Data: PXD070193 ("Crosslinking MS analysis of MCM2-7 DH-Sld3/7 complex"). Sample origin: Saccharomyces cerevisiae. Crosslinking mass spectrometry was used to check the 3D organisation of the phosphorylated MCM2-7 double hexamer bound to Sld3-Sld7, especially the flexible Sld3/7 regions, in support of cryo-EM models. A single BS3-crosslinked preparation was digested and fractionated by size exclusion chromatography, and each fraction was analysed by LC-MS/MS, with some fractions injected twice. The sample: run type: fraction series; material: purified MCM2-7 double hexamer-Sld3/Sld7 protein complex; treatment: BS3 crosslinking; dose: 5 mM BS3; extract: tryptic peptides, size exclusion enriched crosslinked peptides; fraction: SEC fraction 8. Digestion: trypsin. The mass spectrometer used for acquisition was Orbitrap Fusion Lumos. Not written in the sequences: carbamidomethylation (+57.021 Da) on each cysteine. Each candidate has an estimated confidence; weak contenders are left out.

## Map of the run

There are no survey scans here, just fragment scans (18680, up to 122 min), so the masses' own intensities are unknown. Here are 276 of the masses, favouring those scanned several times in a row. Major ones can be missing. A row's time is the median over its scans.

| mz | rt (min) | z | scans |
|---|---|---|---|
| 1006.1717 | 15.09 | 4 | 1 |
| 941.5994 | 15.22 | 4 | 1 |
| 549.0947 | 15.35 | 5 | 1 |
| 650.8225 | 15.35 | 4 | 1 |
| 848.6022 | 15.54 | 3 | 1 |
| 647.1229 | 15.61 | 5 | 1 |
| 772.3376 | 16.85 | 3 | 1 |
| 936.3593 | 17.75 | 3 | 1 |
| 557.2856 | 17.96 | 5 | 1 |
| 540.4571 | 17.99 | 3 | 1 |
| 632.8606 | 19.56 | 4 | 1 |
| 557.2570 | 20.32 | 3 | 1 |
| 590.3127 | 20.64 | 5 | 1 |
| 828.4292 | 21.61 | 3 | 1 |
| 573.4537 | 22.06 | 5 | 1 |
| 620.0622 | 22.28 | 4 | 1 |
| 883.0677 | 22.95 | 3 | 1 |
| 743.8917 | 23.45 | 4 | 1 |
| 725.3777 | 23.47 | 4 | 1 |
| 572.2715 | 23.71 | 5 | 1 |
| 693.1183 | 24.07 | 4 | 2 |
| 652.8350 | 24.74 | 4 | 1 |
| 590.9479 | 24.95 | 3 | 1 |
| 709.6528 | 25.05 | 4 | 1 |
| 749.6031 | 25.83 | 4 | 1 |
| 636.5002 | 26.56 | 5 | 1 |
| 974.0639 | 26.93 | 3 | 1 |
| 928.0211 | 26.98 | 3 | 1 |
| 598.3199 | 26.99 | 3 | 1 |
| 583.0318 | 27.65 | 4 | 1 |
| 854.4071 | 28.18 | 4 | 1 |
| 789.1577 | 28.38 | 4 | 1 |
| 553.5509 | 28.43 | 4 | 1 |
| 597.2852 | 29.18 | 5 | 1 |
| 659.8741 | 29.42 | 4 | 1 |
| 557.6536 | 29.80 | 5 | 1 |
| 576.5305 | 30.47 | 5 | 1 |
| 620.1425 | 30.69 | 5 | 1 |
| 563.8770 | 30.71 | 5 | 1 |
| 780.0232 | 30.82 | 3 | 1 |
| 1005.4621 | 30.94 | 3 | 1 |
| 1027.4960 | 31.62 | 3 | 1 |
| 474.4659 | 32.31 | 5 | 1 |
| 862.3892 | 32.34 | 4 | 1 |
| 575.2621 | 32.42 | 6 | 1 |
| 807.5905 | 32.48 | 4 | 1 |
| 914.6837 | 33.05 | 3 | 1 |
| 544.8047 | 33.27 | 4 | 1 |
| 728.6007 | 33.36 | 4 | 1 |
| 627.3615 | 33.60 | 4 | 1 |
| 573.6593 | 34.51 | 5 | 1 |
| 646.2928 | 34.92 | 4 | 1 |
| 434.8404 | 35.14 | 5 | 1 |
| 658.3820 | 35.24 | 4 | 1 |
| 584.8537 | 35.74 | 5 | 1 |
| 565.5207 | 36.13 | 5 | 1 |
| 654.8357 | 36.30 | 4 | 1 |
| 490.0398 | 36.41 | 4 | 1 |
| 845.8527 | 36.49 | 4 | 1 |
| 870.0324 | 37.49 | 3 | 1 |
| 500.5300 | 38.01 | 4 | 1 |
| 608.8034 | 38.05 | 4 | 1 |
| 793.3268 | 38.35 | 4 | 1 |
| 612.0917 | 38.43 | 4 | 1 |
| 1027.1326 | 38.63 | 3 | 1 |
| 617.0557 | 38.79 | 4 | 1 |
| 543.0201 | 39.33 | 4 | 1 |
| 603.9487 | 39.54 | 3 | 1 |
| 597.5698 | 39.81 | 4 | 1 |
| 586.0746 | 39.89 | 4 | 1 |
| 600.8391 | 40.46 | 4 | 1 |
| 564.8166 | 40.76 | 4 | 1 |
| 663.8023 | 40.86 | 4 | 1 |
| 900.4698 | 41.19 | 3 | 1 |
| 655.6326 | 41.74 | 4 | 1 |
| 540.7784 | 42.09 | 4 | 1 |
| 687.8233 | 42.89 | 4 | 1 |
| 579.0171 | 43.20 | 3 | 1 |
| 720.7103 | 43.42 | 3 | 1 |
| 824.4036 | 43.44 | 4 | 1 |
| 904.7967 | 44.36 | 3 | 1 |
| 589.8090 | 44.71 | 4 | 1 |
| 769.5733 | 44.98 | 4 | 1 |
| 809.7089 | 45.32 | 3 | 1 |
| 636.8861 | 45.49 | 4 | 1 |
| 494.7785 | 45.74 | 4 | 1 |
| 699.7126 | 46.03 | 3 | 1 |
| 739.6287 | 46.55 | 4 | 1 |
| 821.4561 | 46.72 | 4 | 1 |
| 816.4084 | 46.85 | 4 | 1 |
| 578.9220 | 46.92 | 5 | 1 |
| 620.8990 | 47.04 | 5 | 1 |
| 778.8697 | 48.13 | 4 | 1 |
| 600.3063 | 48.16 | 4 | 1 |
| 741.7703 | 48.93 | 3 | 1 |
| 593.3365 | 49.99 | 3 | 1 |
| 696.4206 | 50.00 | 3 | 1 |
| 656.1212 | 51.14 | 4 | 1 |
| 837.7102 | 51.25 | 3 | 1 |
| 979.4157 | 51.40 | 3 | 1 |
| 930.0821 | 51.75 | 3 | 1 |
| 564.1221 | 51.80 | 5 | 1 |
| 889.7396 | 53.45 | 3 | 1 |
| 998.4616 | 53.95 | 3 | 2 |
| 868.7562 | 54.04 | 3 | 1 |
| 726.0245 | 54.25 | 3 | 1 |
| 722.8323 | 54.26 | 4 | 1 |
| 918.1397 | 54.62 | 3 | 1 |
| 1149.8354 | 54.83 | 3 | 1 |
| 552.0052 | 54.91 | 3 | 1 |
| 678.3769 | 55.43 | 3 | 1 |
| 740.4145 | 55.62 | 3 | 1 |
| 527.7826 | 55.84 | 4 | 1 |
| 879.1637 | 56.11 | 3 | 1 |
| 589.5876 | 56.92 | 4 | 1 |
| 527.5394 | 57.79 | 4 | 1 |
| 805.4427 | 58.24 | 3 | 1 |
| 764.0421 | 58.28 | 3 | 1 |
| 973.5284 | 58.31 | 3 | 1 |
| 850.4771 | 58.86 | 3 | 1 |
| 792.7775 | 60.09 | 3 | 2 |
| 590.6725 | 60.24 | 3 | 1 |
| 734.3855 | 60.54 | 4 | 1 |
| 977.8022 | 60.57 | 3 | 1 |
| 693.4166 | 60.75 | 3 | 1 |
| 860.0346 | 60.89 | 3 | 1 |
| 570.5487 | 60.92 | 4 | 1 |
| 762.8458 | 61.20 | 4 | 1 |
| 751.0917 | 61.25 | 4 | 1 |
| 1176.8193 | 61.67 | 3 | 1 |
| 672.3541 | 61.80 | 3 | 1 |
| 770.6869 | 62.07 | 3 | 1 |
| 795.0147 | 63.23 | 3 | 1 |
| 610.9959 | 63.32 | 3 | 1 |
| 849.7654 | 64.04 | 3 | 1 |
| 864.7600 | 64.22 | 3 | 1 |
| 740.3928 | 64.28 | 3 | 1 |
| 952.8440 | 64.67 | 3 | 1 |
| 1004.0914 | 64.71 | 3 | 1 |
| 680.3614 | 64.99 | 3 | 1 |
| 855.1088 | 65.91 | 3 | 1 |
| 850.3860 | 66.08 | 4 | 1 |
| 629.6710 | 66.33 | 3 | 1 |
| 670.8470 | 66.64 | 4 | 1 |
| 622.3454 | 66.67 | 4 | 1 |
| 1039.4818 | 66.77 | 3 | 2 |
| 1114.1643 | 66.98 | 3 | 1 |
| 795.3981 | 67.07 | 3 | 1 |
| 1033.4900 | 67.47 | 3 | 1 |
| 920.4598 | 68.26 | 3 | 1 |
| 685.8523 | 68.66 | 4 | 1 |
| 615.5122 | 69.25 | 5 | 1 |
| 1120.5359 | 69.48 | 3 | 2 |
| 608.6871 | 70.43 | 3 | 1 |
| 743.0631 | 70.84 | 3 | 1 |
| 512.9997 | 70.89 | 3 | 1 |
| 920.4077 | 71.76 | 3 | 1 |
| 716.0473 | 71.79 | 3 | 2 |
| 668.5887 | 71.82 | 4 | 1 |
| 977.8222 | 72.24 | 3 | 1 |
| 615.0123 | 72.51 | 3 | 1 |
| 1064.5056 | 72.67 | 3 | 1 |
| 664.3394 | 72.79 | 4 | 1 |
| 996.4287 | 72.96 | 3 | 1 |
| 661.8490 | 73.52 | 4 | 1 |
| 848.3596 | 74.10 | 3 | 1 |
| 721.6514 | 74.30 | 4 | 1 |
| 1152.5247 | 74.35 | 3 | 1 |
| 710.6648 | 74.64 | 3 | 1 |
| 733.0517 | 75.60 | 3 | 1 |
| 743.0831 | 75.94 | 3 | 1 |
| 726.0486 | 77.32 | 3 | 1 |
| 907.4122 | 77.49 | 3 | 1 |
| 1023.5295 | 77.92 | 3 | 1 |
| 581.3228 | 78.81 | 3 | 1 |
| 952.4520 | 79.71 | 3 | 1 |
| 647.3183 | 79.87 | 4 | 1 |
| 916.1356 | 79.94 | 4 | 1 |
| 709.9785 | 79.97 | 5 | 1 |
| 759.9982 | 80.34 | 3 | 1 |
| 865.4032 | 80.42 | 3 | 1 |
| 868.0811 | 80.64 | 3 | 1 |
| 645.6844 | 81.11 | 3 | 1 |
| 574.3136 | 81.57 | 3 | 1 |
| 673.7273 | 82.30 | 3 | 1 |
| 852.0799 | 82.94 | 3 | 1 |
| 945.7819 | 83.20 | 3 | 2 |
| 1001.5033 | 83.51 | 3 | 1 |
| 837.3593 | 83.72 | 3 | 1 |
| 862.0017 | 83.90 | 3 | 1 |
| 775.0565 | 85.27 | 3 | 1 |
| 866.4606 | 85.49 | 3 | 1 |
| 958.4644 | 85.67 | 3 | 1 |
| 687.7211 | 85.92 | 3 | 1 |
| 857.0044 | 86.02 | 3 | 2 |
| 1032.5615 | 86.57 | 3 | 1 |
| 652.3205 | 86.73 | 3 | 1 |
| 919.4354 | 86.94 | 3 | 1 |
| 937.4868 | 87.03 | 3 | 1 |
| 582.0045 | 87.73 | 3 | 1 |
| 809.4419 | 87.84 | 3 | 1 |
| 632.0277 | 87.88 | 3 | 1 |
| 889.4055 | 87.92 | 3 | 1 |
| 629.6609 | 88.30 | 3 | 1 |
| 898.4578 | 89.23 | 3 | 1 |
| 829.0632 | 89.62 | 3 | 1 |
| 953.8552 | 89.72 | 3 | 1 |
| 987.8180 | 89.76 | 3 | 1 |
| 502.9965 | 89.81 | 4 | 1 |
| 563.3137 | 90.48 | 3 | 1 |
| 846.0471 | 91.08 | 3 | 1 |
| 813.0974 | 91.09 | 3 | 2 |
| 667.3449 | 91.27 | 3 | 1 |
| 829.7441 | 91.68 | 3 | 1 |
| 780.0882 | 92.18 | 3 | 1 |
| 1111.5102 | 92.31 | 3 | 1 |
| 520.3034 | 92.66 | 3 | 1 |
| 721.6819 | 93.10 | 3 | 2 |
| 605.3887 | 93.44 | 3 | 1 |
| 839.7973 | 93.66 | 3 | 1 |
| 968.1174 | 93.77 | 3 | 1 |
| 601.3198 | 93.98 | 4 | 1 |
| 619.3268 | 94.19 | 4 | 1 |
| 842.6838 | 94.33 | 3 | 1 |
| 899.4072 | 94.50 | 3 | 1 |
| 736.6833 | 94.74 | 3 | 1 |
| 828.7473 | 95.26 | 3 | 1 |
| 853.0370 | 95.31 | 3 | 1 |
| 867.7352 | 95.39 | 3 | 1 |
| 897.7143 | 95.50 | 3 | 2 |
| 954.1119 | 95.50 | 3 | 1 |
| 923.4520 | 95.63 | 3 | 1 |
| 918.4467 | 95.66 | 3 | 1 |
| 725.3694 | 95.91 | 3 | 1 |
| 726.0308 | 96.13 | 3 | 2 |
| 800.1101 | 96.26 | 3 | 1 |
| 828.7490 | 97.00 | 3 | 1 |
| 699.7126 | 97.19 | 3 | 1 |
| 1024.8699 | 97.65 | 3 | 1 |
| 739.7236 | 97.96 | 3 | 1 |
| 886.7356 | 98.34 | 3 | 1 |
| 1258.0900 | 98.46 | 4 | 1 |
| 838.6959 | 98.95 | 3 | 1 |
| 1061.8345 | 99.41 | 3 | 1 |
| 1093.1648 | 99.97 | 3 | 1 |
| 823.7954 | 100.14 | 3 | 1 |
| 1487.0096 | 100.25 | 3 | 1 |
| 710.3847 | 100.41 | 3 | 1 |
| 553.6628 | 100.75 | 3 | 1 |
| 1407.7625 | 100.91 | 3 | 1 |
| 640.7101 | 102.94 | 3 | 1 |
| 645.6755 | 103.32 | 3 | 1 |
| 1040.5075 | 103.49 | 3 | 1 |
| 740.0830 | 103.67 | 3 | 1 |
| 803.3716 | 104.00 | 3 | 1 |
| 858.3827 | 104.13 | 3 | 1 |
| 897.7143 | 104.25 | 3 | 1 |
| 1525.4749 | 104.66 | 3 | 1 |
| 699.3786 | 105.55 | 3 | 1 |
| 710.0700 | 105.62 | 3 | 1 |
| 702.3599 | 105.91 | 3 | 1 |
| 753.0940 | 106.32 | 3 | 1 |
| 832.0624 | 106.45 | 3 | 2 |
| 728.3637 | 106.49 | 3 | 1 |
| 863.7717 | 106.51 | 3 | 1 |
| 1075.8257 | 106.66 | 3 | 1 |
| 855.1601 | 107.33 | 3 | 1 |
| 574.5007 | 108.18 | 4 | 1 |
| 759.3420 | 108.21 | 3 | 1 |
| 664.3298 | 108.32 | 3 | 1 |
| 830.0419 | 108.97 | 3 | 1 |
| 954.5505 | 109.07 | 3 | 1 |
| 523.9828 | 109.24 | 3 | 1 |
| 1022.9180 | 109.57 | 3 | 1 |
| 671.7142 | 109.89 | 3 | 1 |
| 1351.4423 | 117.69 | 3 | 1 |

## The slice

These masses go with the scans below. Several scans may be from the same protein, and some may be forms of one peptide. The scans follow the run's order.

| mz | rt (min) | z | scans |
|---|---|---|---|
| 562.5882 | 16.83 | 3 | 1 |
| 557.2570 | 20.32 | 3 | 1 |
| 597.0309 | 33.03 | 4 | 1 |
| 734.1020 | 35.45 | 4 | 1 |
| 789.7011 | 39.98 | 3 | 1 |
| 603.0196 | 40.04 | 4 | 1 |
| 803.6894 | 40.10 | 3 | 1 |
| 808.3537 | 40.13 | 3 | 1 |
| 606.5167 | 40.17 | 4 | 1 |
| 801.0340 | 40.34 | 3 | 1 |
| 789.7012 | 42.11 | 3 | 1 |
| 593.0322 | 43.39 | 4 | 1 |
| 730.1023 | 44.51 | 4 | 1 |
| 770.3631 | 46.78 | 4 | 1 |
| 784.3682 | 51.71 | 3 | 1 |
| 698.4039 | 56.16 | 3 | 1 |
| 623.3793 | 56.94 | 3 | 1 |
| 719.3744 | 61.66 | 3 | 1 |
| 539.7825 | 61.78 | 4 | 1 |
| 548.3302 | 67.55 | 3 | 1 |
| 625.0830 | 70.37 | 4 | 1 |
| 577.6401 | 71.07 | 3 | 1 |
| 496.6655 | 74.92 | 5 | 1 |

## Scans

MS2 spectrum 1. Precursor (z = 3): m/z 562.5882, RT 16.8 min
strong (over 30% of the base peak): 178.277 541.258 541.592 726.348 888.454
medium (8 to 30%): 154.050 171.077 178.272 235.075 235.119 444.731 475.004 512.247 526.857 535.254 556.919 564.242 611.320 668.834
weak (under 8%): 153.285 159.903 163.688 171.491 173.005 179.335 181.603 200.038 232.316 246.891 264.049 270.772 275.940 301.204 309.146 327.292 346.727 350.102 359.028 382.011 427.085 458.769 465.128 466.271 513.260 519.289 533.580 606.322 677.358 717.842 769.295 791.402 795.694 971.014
Labelled peaks:
ion	m/z
y5	519.289
y6 +S	606.322
y7 +A	677.358
y8 +N	791.402
y9 +P	888.454
y9^2+	444.731
y10^2+ +H	513.260
y12^2+ +VP	611.320
y13^2+ +D	668.834
y14^2+ +D	726.348
y15^3+ +M[+15.9949]	533.580
b2 +SM[+15.9949]	235.075
b3 +D	350.102
b4 +D	465.128
b2-CH4SO	171.077
precursor-CH4SO^3+	541.258
precursor-NH3^3+	556.919
int PH	235.119
precursor-CH4SO^3+ isotope	541.592
ID: SM[+15.9949]DDVPHPNASAVSSR [0.99]

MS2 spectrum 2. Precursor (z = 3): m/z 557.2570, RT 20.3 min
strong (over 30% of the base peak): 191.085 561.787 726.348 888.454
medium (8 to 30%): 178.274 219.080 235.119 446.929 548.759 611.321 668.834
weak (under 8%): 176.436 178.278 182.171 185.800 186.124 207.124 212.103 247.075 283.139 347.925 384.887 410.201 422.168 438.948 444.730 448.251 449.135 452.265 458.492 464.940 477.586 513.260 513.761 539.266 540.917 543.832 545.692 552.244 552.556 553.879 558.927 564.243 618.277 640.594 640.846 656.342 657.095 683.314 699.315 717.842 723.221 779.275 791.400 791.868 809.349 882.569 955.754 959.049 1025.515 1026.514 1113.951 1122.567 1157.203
Relative to scan 1, this peptide measures about 15.99 Da lighter. Recurring here: scan 1's y8, y9, y9^2+, y10^2+, y12^2+, y13^2+ and y14^2+. Shifted by that mass: scan 1's b2 to 219.080, b4 to 449.135.
Labelled peaks:
ion	m/z
y4	448.251
y8	791.400
y9 +P	888.454
y9^2+	444.730
y10 +H	1025.515
y10^2+	513.260
y11 +P	1122.567
y11^2+	561.787
y12^2+ +V	611.321
y13^2+ +D	668.834
y14^2+ +D	726.348
y15^2+ +M	791.868
b2 +SM	219.080
b4 +DD	449.135
y14-NH3^2+	717.842
a2	191.085
int PH-CO	207.124
int PN	212.103
int PH	235.119
int MD	247.075
int PNA	283.139
y10 isotope	1026.514
ID: SMDDVPHPNASAVSSR [0.99]

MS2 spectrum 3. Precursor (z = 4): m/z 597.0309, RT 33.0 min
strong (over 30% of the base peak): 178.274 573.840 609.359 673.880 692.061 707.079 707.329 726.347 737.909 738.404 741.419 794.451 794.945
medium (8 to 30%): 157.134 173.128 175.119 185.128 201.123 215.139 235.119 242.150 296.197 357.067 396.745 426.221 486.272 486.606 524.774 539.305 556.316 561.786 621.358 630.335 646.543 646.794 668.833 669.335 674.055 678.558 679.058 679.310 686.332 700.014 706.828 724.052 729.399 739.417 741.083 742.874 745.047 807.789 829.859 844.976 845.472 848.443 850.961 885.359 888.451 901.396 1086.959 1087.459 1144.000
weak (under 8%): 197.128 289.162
Compared with scan 1, this peptide measures about 699.35 Da heavier. Shared peaks include scan 1's y9, y13^2+ and y14^2+.
Labelled peaks:
ion	m/z
y1 +R	175.119
y9	888.451
y11^2+ +PH	561.786
y13^2+ +DV	668.833
y14^2+ +D	726.347
b2 +AL	185.128
a2	157.134
y13^2+ isotope	669.335
ID: ALTDLADSM[+15.9949]DDVPHPNASAVSSR [0.90]

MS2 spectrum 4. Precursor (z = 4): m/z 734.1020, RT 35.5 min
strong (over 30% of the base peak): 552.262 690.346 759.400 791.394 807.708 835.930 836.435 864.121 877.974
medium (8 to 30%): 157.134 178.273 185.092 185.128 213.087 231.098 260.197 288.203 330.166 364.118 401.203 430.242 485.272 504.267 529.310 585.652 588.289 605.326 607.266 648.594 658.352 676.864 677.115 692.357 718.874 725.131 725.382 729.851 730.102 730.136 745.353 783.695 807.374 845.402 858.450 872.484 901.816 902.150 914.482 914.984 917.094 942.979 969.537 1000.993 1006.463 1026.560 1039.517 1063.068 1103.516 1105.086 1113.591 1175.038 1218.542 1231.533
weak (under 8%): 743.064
Relative to scan 3, the neutral mass is about 548.28 Da heavier. Shared peaks include scan 3's b2. Shifted by that mass, divided by the ion's charge: scan 3's y11^2+ to 835.930 (y15^2+ here), y13^2+ to 942.979 (y17^2+ here).
Labelled peaks:
ion	m/z
y3 +PWK	430.242
y13^2+	718.874
y15^2+ +PH	835.930
y17^2+ +DV	942.979
y20^3+ +SM[+15.9949]D	745.353
y21^2+ +D	1175.038
y21^3+	783.695
y22^3+ +A	807.374
y25^3+ +TDL	917.094
b2 +AL	185.128
b4 +TD	401.203
a2	157.134
precursor-NH3^4+	729.851
precursor-NH3^4+ isotope	730.102
y22^3+ isotope	807.708
y15^2+ isotope	836.435
ID: ALTDLADSM[+15.9949]DDVPHPNASAVSSRHPWK [0.90]

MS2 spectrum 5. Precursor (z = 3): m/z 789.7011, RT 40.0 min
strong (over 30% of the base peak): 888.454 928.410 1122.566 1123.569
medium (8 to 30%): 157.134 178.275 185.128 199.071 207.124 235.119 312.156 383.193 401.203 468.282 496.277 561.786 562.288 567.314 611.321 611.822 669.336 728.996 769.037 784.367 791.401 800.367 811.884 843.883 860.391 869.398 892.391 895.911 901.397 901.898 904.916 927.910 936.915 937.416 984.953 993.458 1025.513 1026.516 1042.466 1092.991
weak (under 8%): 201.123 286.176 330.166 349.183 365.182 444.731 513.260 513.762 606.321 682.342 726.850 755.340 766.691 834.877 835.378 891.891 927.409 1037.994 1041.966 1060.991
Labelled peaks:
ion	m/z
y3 +SSR	349.183
y6 +SAV	606.321
y8 +NA	791.401
y9 +P	888.454
y9^2+	444.731
y10 +H	1025.513
y10^2+	513.260
y11 +P	1122.566
y11^2+	561.786
y12^2+ +V	611.321
y17^2+	891.891
y18^2+ +A	927.409
b2 +AL	185.128
b3 +T	286.176
b4 +D	401.203
b7 +LAD[-18.0106]	682.342
b4-H2O	383.193
b5-H2O	496.277
b6-H2O	567.314
a2	157.134
int DVP	312.156
int LTD	330.166
y10^2+ isotope	513.762
y11^2+ isotope	562.288
y10 isotope	1026.516
y11 isotope	1123.569
ID: ALTDLAD[-18.0106]SM[+15.9949]DDVPHPNASAVSSR [0.40]; ALTDLADSM[+15.9949]D[-18.0106]DVPHPNASAVSSR [0.15]; ALTDLADSM[+15.9949]DD[-18.0106]VPHPNASAVSSR [0.15]; ALTDLADS[-18.0106]M[+15.9949]DDVPHPNASAVSSR [0.15]
Positional isomers that this scan does not fully resolve.

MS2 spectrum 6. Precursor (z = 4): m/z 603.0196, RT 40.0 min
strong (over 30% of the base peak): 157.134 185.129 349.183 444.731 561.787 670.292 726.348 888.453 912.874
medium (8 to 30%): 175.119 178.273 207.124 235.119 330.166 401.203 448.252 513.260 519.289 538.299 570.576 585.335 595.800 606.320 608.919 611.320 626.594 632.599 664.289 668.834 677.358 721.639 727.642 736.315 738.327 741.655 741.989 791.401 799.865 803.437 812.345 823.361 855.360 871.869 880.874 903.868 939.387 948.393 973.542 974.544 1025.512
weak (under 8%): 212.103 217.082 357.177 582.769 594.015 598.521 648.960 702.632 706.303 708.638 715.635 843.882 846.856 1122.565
Labelled peaks: no assignments
ID: unknown

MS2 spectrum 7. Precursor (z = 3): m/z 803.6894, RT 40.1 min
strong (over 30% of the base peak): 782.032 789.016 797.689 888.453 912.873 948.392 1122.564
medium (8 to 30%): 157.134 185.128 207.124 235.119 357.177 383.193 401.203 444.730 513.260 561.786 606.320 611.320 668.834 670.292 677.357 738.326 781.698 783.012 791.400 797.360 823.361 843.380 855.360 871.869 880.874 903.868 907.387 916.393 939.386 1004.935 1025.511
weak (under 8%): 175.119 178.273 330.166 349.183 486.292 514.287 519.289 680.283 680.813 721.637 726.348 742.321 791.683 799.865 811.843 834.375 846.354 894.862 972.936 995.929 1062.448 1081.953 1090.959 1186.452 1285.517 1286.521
Compared with scan 3, the neutral mass is about 23.95 Da heavier. Shared peaks include scan 3's b2, y1, y9, y11^2+, y13^2+ and y14^2+.
Labelled peaks:
ion	m/z
y1 +R	175.119
y3 +SS	349.183
y5 +AV	519.289
y6 +S	606.320
y7 +A	677.357
y8 +N	791.400
y9 +P	888.453
y9^2+	444.730
y10 +H	1025.511
y10^2+	513.260
y11 +P	1122.564
y11^2+	561.786
y12^2+ +V	611.320
y13^2+ +D	668.834
y14^2+ +D	726.348
y15^2+ +M[+15.9949]	799.865
y16^2+ +S	843.380
y17^2+ +D[+23.9581]	912.873
y18^2+ +A	948.392
y19^2+ +L	1004.935
y20^2+ +D	1062.448
y21^3+ +T	742.321
b2 +AL	185.128
b4 +TD	401.203
b5 +L	514.287
y16-H2O^2+	834.375
y17-CH4SO^2+	880.874
y17-H2O^2+	903.868
y18-CH4SO^2+	916.393
y18-H2O^2+	939.386
y19-CH4SO^2+	972.936
y19-H2O^2+	995.929
b4-H2O	383.193
a2	157.134
a5	486.292
precursor-H2O^3+	797.689
int PH-CO	207.124
int PH	235.119
int LTD	330.166
ID: ALTDLADSM[+15.9949]DDVPHPNASAVSSR and an aluminium ion in place of three protons (+23.958 Da), position not fixed by the fragments [0.90]

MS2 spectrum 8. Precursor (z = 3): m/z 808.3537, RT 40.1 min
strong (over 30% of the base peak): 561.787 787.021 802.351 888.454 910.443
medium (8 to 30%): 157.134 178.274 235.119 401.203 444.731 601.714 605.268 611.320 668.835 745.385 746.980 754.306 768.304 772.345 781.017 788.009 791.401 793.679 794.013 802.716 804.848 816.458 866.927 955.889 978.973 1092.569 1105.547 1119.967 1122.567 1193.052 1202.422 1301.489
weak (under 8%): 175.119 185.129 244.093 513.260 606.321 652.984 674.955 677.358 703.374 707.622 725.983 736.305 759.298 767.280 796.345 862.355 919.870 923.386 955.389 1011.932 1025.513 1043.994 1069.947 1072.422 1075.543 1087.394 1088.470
Relative to scan 3, the neutral mass is about 37.94 Da heavier. The peaks in common include scan 3's b2, y1, y9, y11^2+ and y13^2+.
Labelled peaks:
ion	m/z
y1 +R	175.119
y6	606.321
y7 +A	677.358
y8 +N	791.401
y9 +P	888.454
y9^2+	444.731
y10 +H	1025.513
y10^2+	513.260
y11 +P	1122.567
y11^2+	561.787
y12^2+ +V	611.320
y13^2+ +D	668.835
y17^2+	919.870
y18^2+ +A	955.389
y19^2+ +L	1011.932
y21^2+ +TD	1119.967
y21^3+	746.980
b2 +AL	185.129
b4 +TD	401.203
b10	1087.394
b11 +D	1202.422
b12 +V	1301.489
b14^2+ +PH	768.304
y11-NH3	1105.547
y18-CH4SO^2+	923.386
b14-H2O^2+	759.298
a2	157.134
precursor-CH4SO^3+	787.021
precursor-H2O^3+	802.351
int PH	235.119
y18^2+ isotope	955.889
ID: ALTDLADSM[+15.9949]DDVPHPNASAVSSR and a calcium ion in place of two protons (+37.947 Da), position not fixed by the fragments [0.90]

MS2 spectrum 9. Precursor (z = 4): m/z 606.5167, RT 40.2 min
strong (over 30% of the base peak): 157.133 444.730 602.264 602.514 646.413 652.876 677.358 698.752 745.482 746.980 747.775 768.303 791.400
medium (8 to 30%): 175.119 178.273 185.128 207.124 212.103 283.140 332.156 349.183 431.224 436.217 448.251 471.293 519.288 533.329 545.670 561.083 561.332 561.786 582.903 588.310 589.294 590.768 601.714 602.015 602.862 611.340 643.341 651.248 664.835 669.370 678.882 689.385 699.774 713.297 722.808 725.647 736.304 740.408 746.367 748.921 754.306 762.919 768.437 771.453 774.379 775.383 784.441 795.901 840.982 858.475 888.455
Labelled peaks:
ion	m/z
y1 +R	175.119
y3 +SS	349.183
y4 +V	448.251
y5 +A	519.288
y7 +AS	677.358
y8 +N	791.400
y9 +P	888.455
y9^2+	444.730
y11^2+ +PH	561.786
y20^3+	713.297
y21^3+ +T	746.980
b2 +AL	185.128
b14^2+	768.303
y3-NH3	332.156
y4-NH3	431.224
y6-H2O	588.310
y6-NH3	589.294
y8-NH3	774.379
y9-NH3^2+	436.217
a2	157.133
precursor-H2O^4+	602.015
precursor-NH3^4+	602.264
int PNA	283.140
precursor-NH3^4+ isotope	602.514
y8-NH3 isotope	775.383
ID: ALTDLADSM[+15.9949]DDVPHPNASAVSSR and a calcium ion in place of two protons (+37.947 Da), position not fixed by the fragments [0.40]; something else [0.60]

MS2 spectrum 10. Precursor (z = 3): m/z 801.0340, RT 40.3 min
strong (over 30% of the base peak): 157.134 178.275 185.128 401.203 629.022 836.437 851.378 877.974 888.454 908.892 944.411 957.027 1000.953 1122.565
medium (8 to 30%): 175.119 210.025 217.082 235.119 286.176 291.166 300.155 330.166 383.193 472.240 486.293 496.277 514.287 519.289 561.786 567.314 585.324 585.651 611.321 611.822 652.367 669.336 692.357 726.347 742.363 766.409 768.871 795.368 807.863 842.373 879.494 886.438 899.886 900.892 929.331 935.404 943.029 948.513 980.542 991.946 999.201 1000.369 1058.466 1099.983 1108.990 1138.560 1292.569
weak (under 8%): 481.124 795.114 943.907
Relative to scan 3, this peptide measures about 15.99 Da heavier. Recurring here: that scan's b2, y1, y9, y11^2+ and y14^2+.
Labelled peaks:
ion	m/z
y1 +R	175.119
y5	519.289
y9	888.454
y11 +PH	1122.565
y11^2+	561.786
y12^2+ +V	611.321
y14^2+ +DD	726.347
y15^2+ +M[+31.9898]	807.863
y16^2+ +S	851.378
y17^2+ +D	908.892
y18^2+ +A	944.411
y19^2+ +L	1000.953
y20^2+ +D	1058.466
y21^2+ +T	1108.990
b2 +AL	185.128
b3 +T	286.176
b4 +D	401.203
b5 +L	514.287
b6 +A	585.324
y16-H2O^2+	842.373
y17-H2O^2+	899.886
y18-H2O^2+	935.404
y19-H2O^2+	991.946
y21-H2O^2+	1099.983
b4-H2O	383.193
b5-H2O	496.277
b6-H2O	567.314
a2	157.134
a5	486.293
precursor-NH3^3+	795.368
int TD	217.082
int PH	235.119
int DLA	300.155
int LTD	330.166
int DSM[+31.9898]D	481.124
y12^2+ isotope	611.822
ID: ALTDLADSM[+31.9898]DDVPHPNASAVSSR [0.90]

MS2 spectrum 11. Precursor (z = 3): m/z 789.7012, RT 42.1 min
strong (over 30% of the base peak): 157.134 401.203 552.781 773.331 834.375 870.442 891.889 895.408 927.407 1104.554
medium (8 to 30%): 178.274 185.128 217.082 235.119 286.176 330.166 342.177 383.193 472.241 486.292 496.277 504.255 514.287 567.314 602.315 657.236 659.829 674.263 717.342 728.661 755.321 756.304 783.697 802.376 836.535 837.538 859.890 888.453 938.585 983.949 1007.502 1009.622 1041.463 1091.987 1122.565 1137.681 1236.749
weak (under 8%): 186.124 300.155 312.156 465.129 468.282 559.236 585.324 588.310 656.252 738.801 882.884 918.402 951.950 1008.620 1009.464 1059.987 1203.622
Labelled peaks: no assignments
ID: unknown

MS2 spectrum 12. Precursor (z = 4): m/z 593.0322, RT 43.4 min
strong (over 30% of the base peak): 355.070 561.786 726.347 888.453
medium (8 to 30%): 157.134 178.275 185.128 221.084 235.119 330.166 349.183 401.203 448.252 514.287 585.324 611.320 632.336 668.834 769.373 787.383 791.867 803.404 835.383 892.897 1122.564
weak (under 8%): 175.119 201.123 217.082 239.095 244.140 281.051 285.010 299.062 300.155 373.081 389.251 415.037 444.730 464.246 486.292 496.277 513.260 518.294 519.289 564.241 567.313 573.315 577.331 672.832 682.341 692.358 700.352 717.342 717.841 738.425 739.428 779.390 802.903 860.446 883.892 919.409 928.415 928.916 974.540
Relative to scan 3, this peptide measures about 15.99 Da lighter. Recurring here: that scan's b2, y1, y9, y11^2+, y13^2+ and y14^2+.
Labelled peaks:
ion	m/z
y1 +R	175.119
y3 +SS	349.183
y4 +V	448.252
y5 +A	519.289
y9	888.453
y9^2+	444.730
y10^2+ +H	513.260
y11 +P	1122.564
y11^2+	561.786
y12^2+ +V	611.320
y13^2+ +D	668.834
y14^2+ +D	726.347
y15^2+ +M	791.867
y16^2+ +S	835.383
y17^2+ +D	892.897
y18^2+ +A	928.415
b2 +AL	185.128
b4 +TD	401.203
b5 +L	514.287
b6 +A	585.324
b7 +D	700.352
b8 +S	787.383
y2-H2O	244.140
y14-H2O^2+	717.342
y14-NH3^2+	717.841
y17-H2O^2+	883.892
y18-H2O^2+	919.409
b5-H2O	496.277
b6-H2O	567.313
b7-H2O	682.341
b8-H2O	769.373
a2	157.134
a5	486.292
int TD	217.082
int PH	235.119
int DLA	300.155
int LTD	330.166
y18^2+ isotope	928.916
ID: ALTDLADSMDDVPHPNASAVSSR [0.99]

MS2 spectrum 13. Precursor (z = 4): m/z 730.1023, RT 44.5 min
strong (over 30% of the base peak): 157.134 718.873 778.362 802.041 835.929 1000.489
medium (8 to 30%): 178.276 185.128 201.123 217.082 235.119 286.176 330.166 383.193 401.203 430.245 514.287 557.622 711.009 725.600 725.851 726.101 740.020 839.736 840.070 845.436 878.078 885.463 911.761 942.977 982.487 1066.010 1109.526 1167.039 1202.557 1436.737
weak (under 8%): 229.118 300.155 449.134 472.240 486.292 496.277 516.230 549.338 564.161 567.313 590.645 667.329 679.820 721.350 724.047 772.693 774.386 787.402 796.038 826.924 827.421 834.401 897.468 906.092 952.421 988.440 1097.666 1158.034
Against scan 4, this peptide measures about 16.00 Da lighter. Recurring here: scan 4's b2, b4, y3, y13^2+, y15^2+ and y17^2+. Shifted by that mass, divided by the ion's charge: scan 4's y20^3+ to 740.020, y21^2+ to 1167.039, y21^3+ to 778.362, y22^3+ to 802.041, y25^3+ to 911.761.
Labelled peaks:
ion	m/z
y3 +PWK	430.245
y7	897.468
y13	1436.737
y13^2+	718.873
y14^2+ +H	787.402
y15^2+ +P	835.929
y15^3+	557.622
y16^2+ +V	885.463
y16^3+	590.645
y17^2+ +D	942.977
y18^2+ +D	1000.489
y18^3+	667.329
y19^2+ +M	1066.010
y19^3+	711.009
y20^2+ +S	1109.526
y20^3+	740.020
y21^2+ +D	1167.039
y21^3+	778.362
y22^2+ +A	1202.557
y22^3+	802.041
y23^3+ +L	839.736
y24^3+ +D	878.078
y25^3+ +T	911.761
b2 +AL	185.128
b3 +T	286.176
b4 +D	401.203
b5 +L	514.287
y15-H2O^2+	826.924
y15-NH3^2+	827.421
y21-H2O^2+	1158.034
b4-H2O	383.193
b5-H2O	496.277
b19-H2O^2+	952.421
a2	157.134
a5	486.292
precursor-H2O^4+	725.600
precursor-NH3^4+	725.851
int DL-CO	201.123
int TD	217.082
int DL	229.118
int PH	235.119
int DLA	300.155
int LTD	330.166
int DSMD	449.134
precursor-NH3^4+ isotope	726.101
y23^3+ isotope	840.070
ID: ALTDLADSMDDVPHPNASAVSSRHPWK [0.99]

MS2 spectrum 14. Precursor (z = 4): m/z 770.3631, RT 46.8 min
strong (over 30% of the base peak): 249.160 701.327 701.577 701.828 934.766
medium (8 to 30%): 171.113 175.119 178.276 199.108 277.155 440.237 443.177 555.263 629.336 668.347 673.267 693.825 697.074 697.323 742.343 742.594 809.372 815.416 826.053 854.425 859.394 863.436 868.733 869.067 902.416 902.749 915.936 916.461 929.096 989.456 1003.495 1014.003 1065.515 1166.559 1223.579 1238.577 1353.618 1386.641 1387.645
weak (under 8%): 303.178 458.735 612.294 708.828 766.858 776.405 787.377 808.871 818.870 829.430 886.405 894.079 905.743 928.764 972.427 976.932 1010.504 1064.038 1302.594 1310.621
Labelled peaks:
ion	m/z
y1 +R	175.119
y2 +Q	303.178
y3 +H	440.237
y4 +D	555.263
y5 +I	668.347
y6 +F	815.416
y7 +T	916.461
y7^2+	458.735
y8 +S	1003.495
y9 +Y	1166.559
y10 +G	1223.579
y10^2+	612.294
y11 +Y	1386.641
y11^2+	693.825
y13^2+ +TE	808.871
y14^2+ +T	859.394
y15^2+ +L	915.936
y18^2+ +GNK	1065.515
y20^3+ +TE	787.377
y22^2+ +ED	1302.594
y22^3+	868.733
y23^3+ +T	902.416
y24^3+ +P	934.766
y24^4+	701.327
b2 +IY	277.155
a2	249.160
int PT-CO	171.113
int PT	199.108
int PTED	443.177
int PTEDTE	673.267
y24^4+ isotope	701.577
y24^4+ 2nd isotope	701.828
y13^2+ isotope	809.372
y22^3+ isotope	869.067
y23^3+ isotope	902.749
y11 isotope	1387.645
ID: IYPTEDTEGNKLTTEYGYSTFIDHQR [0.99]

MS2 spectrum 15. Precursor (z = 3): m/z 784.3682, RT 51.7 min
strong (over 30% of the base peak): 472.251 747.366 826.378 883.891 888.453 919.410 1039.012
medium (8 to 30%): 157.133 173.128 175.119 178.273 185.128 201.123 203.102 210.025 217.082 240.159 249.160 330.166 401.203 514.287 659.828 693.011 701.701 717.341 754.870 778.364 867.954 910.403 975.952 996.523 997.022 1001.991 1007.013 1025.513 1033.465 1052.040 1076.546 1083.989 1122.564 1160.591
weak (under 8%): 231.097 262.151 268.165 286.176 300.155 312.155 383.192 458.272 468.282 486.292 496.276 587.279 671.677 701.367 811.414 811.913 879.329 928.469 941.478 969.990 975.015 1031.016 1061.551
Labelled peaks:
ion	m/z
y1 +R	175.119
y2 +S	262.151
y9	888.453
y10 +H	1025.513
y11 +P	1122.564
y14^2+ +D[-18.0106]DV	717.341
y16^2+ +SM	826.378
y17^2+ +D	883.891
y18^2+ +A	919.410
y19^2+ +L	975.952
y20^2+ +D	1033.465
y21^2+ +T	1083.989
b2 +AL	185.128
b3 +T	286.176
b4 +D	401.203
b5 +L	514.287
y13-H2O^2+	659.828
y18-H2O^2+	910.403
b3-H2O	268.165
b4-H2O	383.192
b5-H2O	496.276
a2	157.133
a5	486.292
precursor-H2O^3+	778.364
int TD	217.082
int DLA	300.155
int DVP	312.155
int LTD	330.166
ID: ALTDLADSMD[-18.0106]DVPHPNASAVSSR [0.45]; ALTDLADSMDD[-18.0106]VPHPNASAVSSR [0.40]; something else [0.15]
Positional isomers that this scan does not fully resolve.

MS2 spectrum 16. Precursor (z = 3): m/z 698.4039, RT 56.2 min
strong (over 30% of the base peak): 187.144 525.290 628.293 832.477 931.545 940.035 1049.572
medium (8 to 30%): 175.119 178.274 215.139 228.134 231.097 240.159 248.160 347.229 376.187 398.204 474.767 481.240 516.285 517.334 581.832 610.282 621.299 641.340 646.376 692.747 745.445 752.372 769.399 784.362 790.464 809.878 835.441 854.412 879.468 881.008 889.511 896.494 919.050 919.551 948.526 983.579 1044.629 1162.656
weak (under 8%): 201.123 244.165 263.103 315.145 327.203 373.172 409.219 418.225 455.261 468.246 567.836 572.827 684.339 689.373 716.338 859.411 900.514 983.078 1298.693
Labelled peaks:
ion	m/z
y2 +TK	248.160
y3 +V	347.229
y5 +GI	517.334
y6 +E	646.376
y7 +V	745.445
y8 +S	832.477
y9 +V	931.545
y10 +L	1044.629
y16^2+	889.511
y17^2+ +T	940.035
b2 +TL	215.139
b8	879.468
b9 +K[+42.0106]	1049.572
b9^2+	525.290
b10 +L	1162.656
b10^2+	581.832
b9-H2O^2+	516.285
b10-H2O^2+	572.827
a2	187.144
int VT	201.123
int LN	228.134
int SVEG	373.172
ID: TLTAQHLNK[+42.0106]LVSVEGIVTK [0.90]

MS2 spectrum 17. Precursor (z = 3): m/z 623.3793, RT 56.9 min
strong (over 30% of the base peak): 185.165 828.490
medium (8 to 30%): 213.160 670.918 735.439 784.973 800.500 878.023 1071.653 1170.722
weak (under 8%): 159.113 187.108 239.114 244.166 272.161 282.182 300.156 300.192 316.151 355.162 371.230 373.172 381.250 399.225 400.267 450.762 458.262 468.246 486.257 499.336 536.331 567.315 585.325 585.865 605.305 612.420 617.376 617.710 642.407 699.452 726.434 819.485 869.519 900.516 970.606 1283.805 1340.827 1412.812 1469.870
Labelled peaks:
ion	m/z
y2 +PK	244.166
y3 +R	400.267
y4 +V	499.336
y5 +L	612.420
y6 +S	699.452
y7 +T	800.500
y8 +K[+42.0106]	970.606
y9 +T	1071.653
y9^2+	536.331
y10 +V	1170.722
y10^2+	585.865
y11 +I	1283.805
y11^2+	642.407
y12 +G	1340.827
y12^2+	670.918
y13 +E	1469.870
y13^2+	735.439
y14^2+ +V	784.973
y15^2+ +S	828.490
y16^2+ +V	878.023
b2 +LV	213.160
b3 +S	300.192
b6 +VEG	585.325
y15-H2O^2+	819.485
b3-H2O	282.182
b4-H2O	381.250
b6-H2O	567.315
a2	185.165
precursor-H2O^3+	617.376
precursor-NH3^3+	617.710
int VS-CO	159.113
int VS	187.108
int TK[+42.0106]	272.161
int EGI	300.156
int SVE	316.151
int VTK[+42.0106]	371.230
int SVEG	373.172
int VEGI	399.225
ID: LVSVEGIVTK[+42.0106]TSLVRPK [0.90]

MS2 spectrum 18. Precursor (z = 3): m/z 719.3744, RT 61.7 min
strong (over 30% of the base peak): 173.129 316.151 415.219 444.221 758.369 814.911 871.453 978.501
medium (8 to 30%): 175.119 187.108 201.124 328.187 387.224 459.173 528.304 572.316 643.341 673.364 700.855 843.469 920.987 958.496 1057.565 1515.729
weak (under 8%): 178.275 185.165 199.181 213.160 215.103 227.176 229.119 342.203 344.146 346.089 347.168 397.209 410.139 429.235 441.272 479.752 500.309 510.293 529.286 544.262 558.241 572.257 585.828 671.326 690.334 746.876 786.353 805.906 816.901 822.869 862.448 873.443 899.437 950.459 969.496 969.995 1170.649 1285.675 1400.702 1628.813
Labelled peaks:
ion	m/z
y1 +R	175.119
y3 +GD	347.168
y4 +P	444.221
y5 +K	572.316
y6 +T	673.364
y7 +K[+42.0106]	843.469
y8 +D	958.496
y8^2+	479.752
y9 +V	1057.565
y9^2+	529.286
y10 +L	1170.649
y10^2+	585.828
y11 +D	1285.675
y11^2+	643.341
y12 +D	1400.702
y12^2+	700.855
y13 +D	1515.729
y13^2+	758.369
y14 +L	1628.813
y14^2+	814.911
y16^2+ +VI	920.987
y17^2+ +D	978.501
b2 +SI	201.124
b3 +D	316.151
b4 +V	415.219
b5 +I	528.304
y14-H2O^2+	805.906
y15-H2O^2+	862.448
y17-H2O^2+	969.496
y17-NH3^2+	969.995
b4-H2O	397.209
b5-H2O	510.293
a2	173.129
a4	387.224
a5	500.309
int VI-CO	185.165
int DV-CO	187.108
int IL-CO	199.181
int VI	213.160
int DV	215.103
int IL	227.176
int ID	229.119
int IDV	328.187
int ILD	342.203
int LDD	344.146
int DDD	346.089
int IDVI	441.272
int LDDD	459.173
ID: SIDVILDDDLVDK[+42.0106]TKPGDR [0.90]

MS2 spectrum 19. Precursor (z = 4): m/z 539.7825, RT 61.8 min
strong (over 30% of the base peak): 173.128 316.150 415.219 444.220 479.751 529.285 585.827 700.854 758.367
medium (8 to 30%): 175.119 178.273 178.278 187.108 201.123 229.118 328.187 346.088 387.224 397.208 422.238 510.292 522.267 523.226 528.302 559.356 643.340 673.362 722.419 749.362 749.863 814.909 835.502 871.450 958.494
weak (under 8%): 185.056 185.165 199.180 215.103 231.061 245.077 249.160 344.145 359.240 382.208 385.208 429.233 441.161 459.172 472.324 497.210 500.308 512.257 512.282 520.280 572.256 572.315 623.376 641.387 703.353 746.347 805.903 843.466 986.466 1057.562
Same neutral mass as scan 18, in a different charge state and at about the same time. The peaks in common include that scan's y8^2+, y9, y9^2+, y10^2+, y11^2+, y12^2+, y13^2+ and y14^2+.
Labelled peaks:
ion	m/z
y1 +R	175.119
y4 +PGD	444.220
y5 +K	572.315
y6 +T	673.362
y7 +K[+42.0106]	843.466
y7^2+	422.238
y8 +D	958.494
y8^2+	479.751
y9 +V	1057.562
y9^2+	529.285
y10^2+ +L	585.827
y11^2+ +D	643.340
y11^3+	429.233
y12^2+ +D	700.854
y13^2+ +D	758.367
y14^2+ +L	814.909
b2 +SI	201.123
b3 +D	316.150
b4 +V	415.219
b5 +I	528.302
b6 +L	641.387
b9 +DDD	986.466
y9-H2O^2+	520.280
y13-H2O^2+	749.362
y14-H2O^2+	805.903
b4-H2O	397.208
b5-H2O	510.292
b6-H2O	623.376
a2	173.128
a4	387.224
a5	500.308
int DV-CO	187.108
int DV	215.103
int ID	229.118
int DD	231.061
int IDV	328.187
int LDD	344.145
int DDD	346.088
int VDK[+42.0106]	385.208
int LDDD	459.172
y13-H2O^2+ isotope	749.863
ID: SIDVILDDDLVDK[+42.0106]TKPGDR [0.90]

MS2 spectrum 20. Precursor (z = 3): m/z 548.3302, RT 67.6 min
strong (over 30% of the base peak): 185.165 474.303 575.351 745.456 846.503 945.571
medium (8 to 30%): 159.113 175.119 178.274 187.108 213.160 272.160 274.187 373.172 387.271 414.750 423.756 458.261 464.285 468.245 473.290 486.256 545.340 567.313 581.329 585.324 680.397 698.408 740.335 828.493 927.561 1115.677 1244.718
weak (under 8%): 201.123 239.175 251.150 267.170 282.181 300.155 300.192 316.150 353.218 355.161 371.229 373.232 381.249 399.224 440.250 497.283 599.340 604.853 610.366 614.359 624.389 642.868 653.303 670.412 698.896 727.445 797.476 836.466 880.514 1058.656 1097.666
Relative to scan 17, this peptide measures about 225.15 Da lighter. The peaks in common include that scan's b2, b3 and b6. Moved by the same mass: that scan's y3 to 175.119 (y1 here), y4 to 274.187 (y2 here), y5 to 387.271 (y3 here), y6 to 474.303 (y4 here), y7 to 575.351 (y5 here).
Labelled peaks:
ion	m/z
y1 +R	175.119
y2 +V	274.187
y3 +L	387.271
y4 +S	474.303
y5 +T	575.351
y6 +K[+42.0106]	745.456
y6^2+	373.232
y7 +T	846.503
y7^2+	423.756
y8 +V	945.571
y8^2+	473.290
y9 +I	1058.656
y10 +G	1115.677
y11 +E	1244.718
b2 +LV	213.160
b3 +S	300.192
b6 +VEG	585.324
b7 +I	698.408
b8 +V	797.476
y6-H2O	727.445
y7-H2O	828.493
y7-H2O^2+	414.750
y8-H2O	927.561
y8-H2O^2+	464.285
y10-H2O	1097.666
b3-H2O	282.181
b4-H2O	381.249
b6-H2O	567.313
b7-H2O	680.397
b9-H2O	880.514
a2	185.165
a7	670.412
int VS-CO	159.113
int VS	187.108
int VT	201.123
int TK[+42.0106]	272.160
int EGI	300.155
int SVE	316.150
int VTK[+42.0106]-H2O	353.218
int VTK[+42.0106]	371.229
int SVEG	373.172
int VEGI	399.224
ID: LVSVEGIVTK[+42.0106]TSLVR [0.99]

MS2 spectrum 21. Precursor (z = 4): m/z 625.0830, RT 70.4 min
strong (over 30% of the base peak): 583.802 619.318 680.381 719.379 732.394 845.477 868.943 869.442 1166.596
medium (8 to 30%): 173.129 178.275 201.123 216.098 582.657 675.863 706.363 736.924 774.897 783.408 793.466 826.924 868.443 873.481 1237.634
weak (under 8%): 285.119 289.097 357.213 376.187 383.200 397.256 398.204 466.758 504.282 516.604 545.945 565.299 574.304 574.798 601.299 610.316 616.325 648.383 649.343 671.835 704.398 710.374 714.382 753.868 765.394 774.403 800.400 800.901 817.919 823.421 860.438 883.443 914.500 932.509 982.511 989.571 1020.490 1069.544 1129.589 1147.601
Labelled peaks:
ion	m/z
y3 +HIK	397.256
y5 +HD	649.343
y6 +G	706.363
y8 +IY	982.511
y9 +S	1069.544
y10 +P	1166.596
y10^2+	583.802
y11 +A	1237.634
y12^2+ +L	675.863
y13^2+ +S	719.379
y14^2+ +Q	783.408
y15^2+ +S	826.924
b3 +KDI	357.213
b4 +F	504.282
b6 +DI	732.394
b7 +L	845.477
b8 +S	932.509
b8^2+	466.758
b10 +QS	1147.601
b10^2+	574.304
y10-H2O^2+	574.798
y11-H2O^2+	610.316
y13-H2O^2+	710.374
y14-H2O^2+	774.403
y14-NH3^2+	774.897
y15-H2O^2+	817.919
b5-H2O	601.299
b8-H2O	914.500
b10-H2O	1129.589
b10-H2O^2+	565.299
a6	704.398
int LS-CO	173.129
int LS	201.123
int SQ	216.098
int DIF	376.187
ID: KDIFDILSQSLAPSIYGHDHIK [0.99]

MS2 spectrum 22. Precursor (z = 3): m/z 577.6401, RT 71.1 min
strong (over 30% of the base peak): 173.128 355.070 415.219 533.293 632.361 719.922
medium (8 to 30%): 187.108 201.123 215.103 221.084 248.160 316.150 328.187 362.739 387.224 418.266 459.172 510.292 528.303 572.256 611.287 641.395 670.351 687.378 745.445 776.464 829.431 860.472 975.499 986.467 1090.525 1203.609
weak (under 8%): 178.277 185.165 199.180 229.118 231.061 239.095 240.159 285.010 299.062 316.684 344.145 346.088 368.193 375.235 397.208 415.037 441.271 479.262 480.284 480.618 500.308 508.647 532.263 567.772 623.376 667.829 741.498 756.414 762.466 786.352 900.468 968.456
Compared with scan 19, this peptide measures about 425.20 Da lighter. Recurring here: scan 19's b2, b3, b4, b5 and b9. Shifted by that mass, divided by the ion's charge: scan 19's y6 to 248.160 (y2 here), y7 to 418.266 (y3 here), y8 to 533.293 (y4 here), y9 to 632.361 (y5 here), y9^2+ to 316.684 (y5^2+ here).
Labelled peaks:
ion	m/z
y2 +TK	248.160
y3 +K[+42.0106]	418.266
y4 +D	533.293
y5 +V	632.361
y5^2+	316.684
y6 +L	745.445
y7 +D	860.472
y8 +D	975.499
y9 +D	1090.525
y10 +L	1203.609
b2 +SI	201.123
b3 +D	316.150
b4 +V	415.219
b5 +I	528.303
b7 +LD	756.414
b9 +DD	986.467
b4-H2O	397.208
b5-H2O	510.292
b6-H2O	623.376
b9-H2O	968.456
a2	173.128
a4	387.224
a5	500.308
int DV-CO	187.108
int DV	215.103
int ID	229.118
int DD	231.061
int IDV	328.187
int LDD	344.145
int DDD	346.088
int IDVI	441.271
int LDDD	459.172
ID: SIDVILDDDLVDK[+42.0106]TK [0.99]

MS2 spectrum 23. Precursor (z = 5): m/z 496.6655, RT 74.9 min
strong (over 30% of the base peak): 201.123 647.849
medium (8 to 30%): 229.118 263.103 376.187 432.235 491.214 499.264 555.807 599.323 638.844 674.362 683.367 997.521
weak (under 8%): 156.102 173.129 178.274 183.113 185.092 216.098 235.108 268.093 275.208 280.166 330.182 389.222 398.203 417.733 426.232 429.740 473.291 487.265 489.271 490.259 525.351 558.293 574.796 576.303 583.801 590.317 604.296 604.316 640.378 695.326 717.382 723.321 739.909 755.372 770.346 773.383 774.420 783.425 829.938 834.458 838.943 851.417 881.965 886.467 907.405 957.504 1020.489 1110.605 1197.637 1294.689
Labelled peaks:
ion	m/z
y2 +KK	275.208
y4 +HI	525.351
y5 +D	640.378
y6^2+ +H	389.222
y7 +G	834.458
y7^2+	417.733
y8 +Y	997.521
y8^2+	499.264
y9 +I	1110.605
y9^2+	555.807
y10 +S	1197.637
y10^2+	599.323
y11 +P	1294.689
y11^2+	647.849
y11^3+	432.235
y12^2+ +A	683.367
y13^2+ +L	739.909
y14^2+ +S[-18.0106]	774.420
y16^2+ +SQ	881.965
b2 +DI	229.118
b3 +F	376.187
b4 +D	491.214
b5 +I	604.296
b6 +L	717.382
y8-H2O^2+	490.259
y10-H2O^2+	590.317
y11-H2O^2+	638.844
y12-H2O^2+	674.362
y15-NH3^2+	829.938
a2	201.123
a5	576.303
int S[-18.0106]L	183.113
int PS	185.092
int SQ	216.098
int FD-CO	235.108
int FD	263.103
int LSQS[-18.0106]	398.203
int IFDI	489.271
ID: DIFDILSQS[-18.0106]LAPSIYGHDHIKK [0.55]; DIFDILS[-18.0106]QSLAPSIYGHDHIKK [0.35]
Positional isomers that this scan does not fully resolve.

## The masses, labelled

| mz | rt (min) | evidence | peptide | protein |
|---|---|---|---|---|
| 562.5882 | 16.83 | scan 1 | SM[+15.9949]DDVPHPNASAVSSR | MCM3 |
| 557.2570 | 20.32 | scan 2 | SMDDVPHPNASAVSSR | MCM3 |
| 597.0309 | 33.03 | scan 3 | ALTDLADSM[+15.9949]DDVPHPNASAVSSR | MCM3 |
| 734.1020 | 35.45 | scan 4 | ALTDLADSM[+15.9949]DDVPHPNASAVSSRHPWK | MCM3 |
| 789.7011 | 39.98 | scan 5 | ALTDLAD[-18.0106]SM[+15.9949]DDVPHPNASAVSSR (site uncertain) | MCM3 |
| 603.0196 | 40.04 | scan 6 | unassigned | - |
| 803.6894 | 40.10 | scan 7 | ALTDLADSM[+15.9949]DDVPHPNASAVSSR plus an aluminium ion in place of three protons (+23.958 Da), site not determined | MCM3 |
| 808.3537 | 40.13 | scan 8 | ALTDLADSM[+15.9949]DDVPHPNASAVSSR + a calcium ion in place of two protons (+37.947 Da) (site open) | MCM3 |
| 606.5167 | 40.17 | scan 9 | ALTDLADSM[+15.9949]DDVPHPNASAVSSR + a calcium ion in place of two protons (+37.947 Da) (site open) (only a guess) | MCM3, if the peptide is right |
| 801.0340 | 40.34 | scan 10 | ALTDLADSM[+31.9898]DDVPHPNASAVSSR | MCM3 |
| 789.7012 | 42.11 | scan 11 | unassigned | - |
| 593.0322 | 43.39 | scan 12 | ALTDLADSMDDVPHPNASAVSSR | MCM3 |
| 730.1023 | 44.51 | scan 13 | ALTDLADSMDDVPHPNASAVSSRHPWK | MCM3 |
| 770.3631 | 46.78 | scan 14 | IYPTEDTEGNKLTTEYGYSTFIDHQR | MCM3 |
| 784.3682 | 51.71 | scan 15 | ALTDLADSMD[-18.0106]DVPHPNASAVSSR (site uncertain) | MCM3 |
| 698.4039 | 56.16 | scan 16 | TLTAQHLNK[+42.0106]LVSVEGIVTK | MCM3 |
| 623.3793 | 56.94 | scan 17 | LVSVEGIVTK[+42.0106]TSLVRPK | MCM3 |
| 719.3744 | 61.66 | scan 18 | SIDVILDDDLVDK[+42.0106]TKPGDR | MCM3 |
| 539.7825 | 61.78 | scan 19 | SIDVILDDDLVDK[+42.0106]TKPGDR | MCM3 |
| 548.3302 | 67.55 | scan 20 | LVSVEGIVTK[+42.0106]TSLVR | MCM3 |
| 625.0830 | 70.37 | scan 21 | KDIFDILSQSLAPSIYGHDHIK | MCM3 |
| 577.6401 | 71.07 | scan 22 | SIDVILDDDLVDK[+42.0106]TK | MCM3 |
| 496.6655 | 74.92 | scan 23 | DIFDILSQS[-18.0106]LAPSIYGHDHIKK (site uncertain) | MCM3 |

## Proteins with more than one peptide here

- Scans 1, 2, 3, 4, 5, 7, 8, 10, 12, 13, 14, 15, 16, 17, 18, 19, 20, 21, 22 and 23: 11 peptides of DNA replication licensing factor MCM3 (MCM3, P24279). These scans cover residues 128-154, 170-195, 230-255, 273-291 and 357-379 of its 971 residues. Scan 9 may belong here too.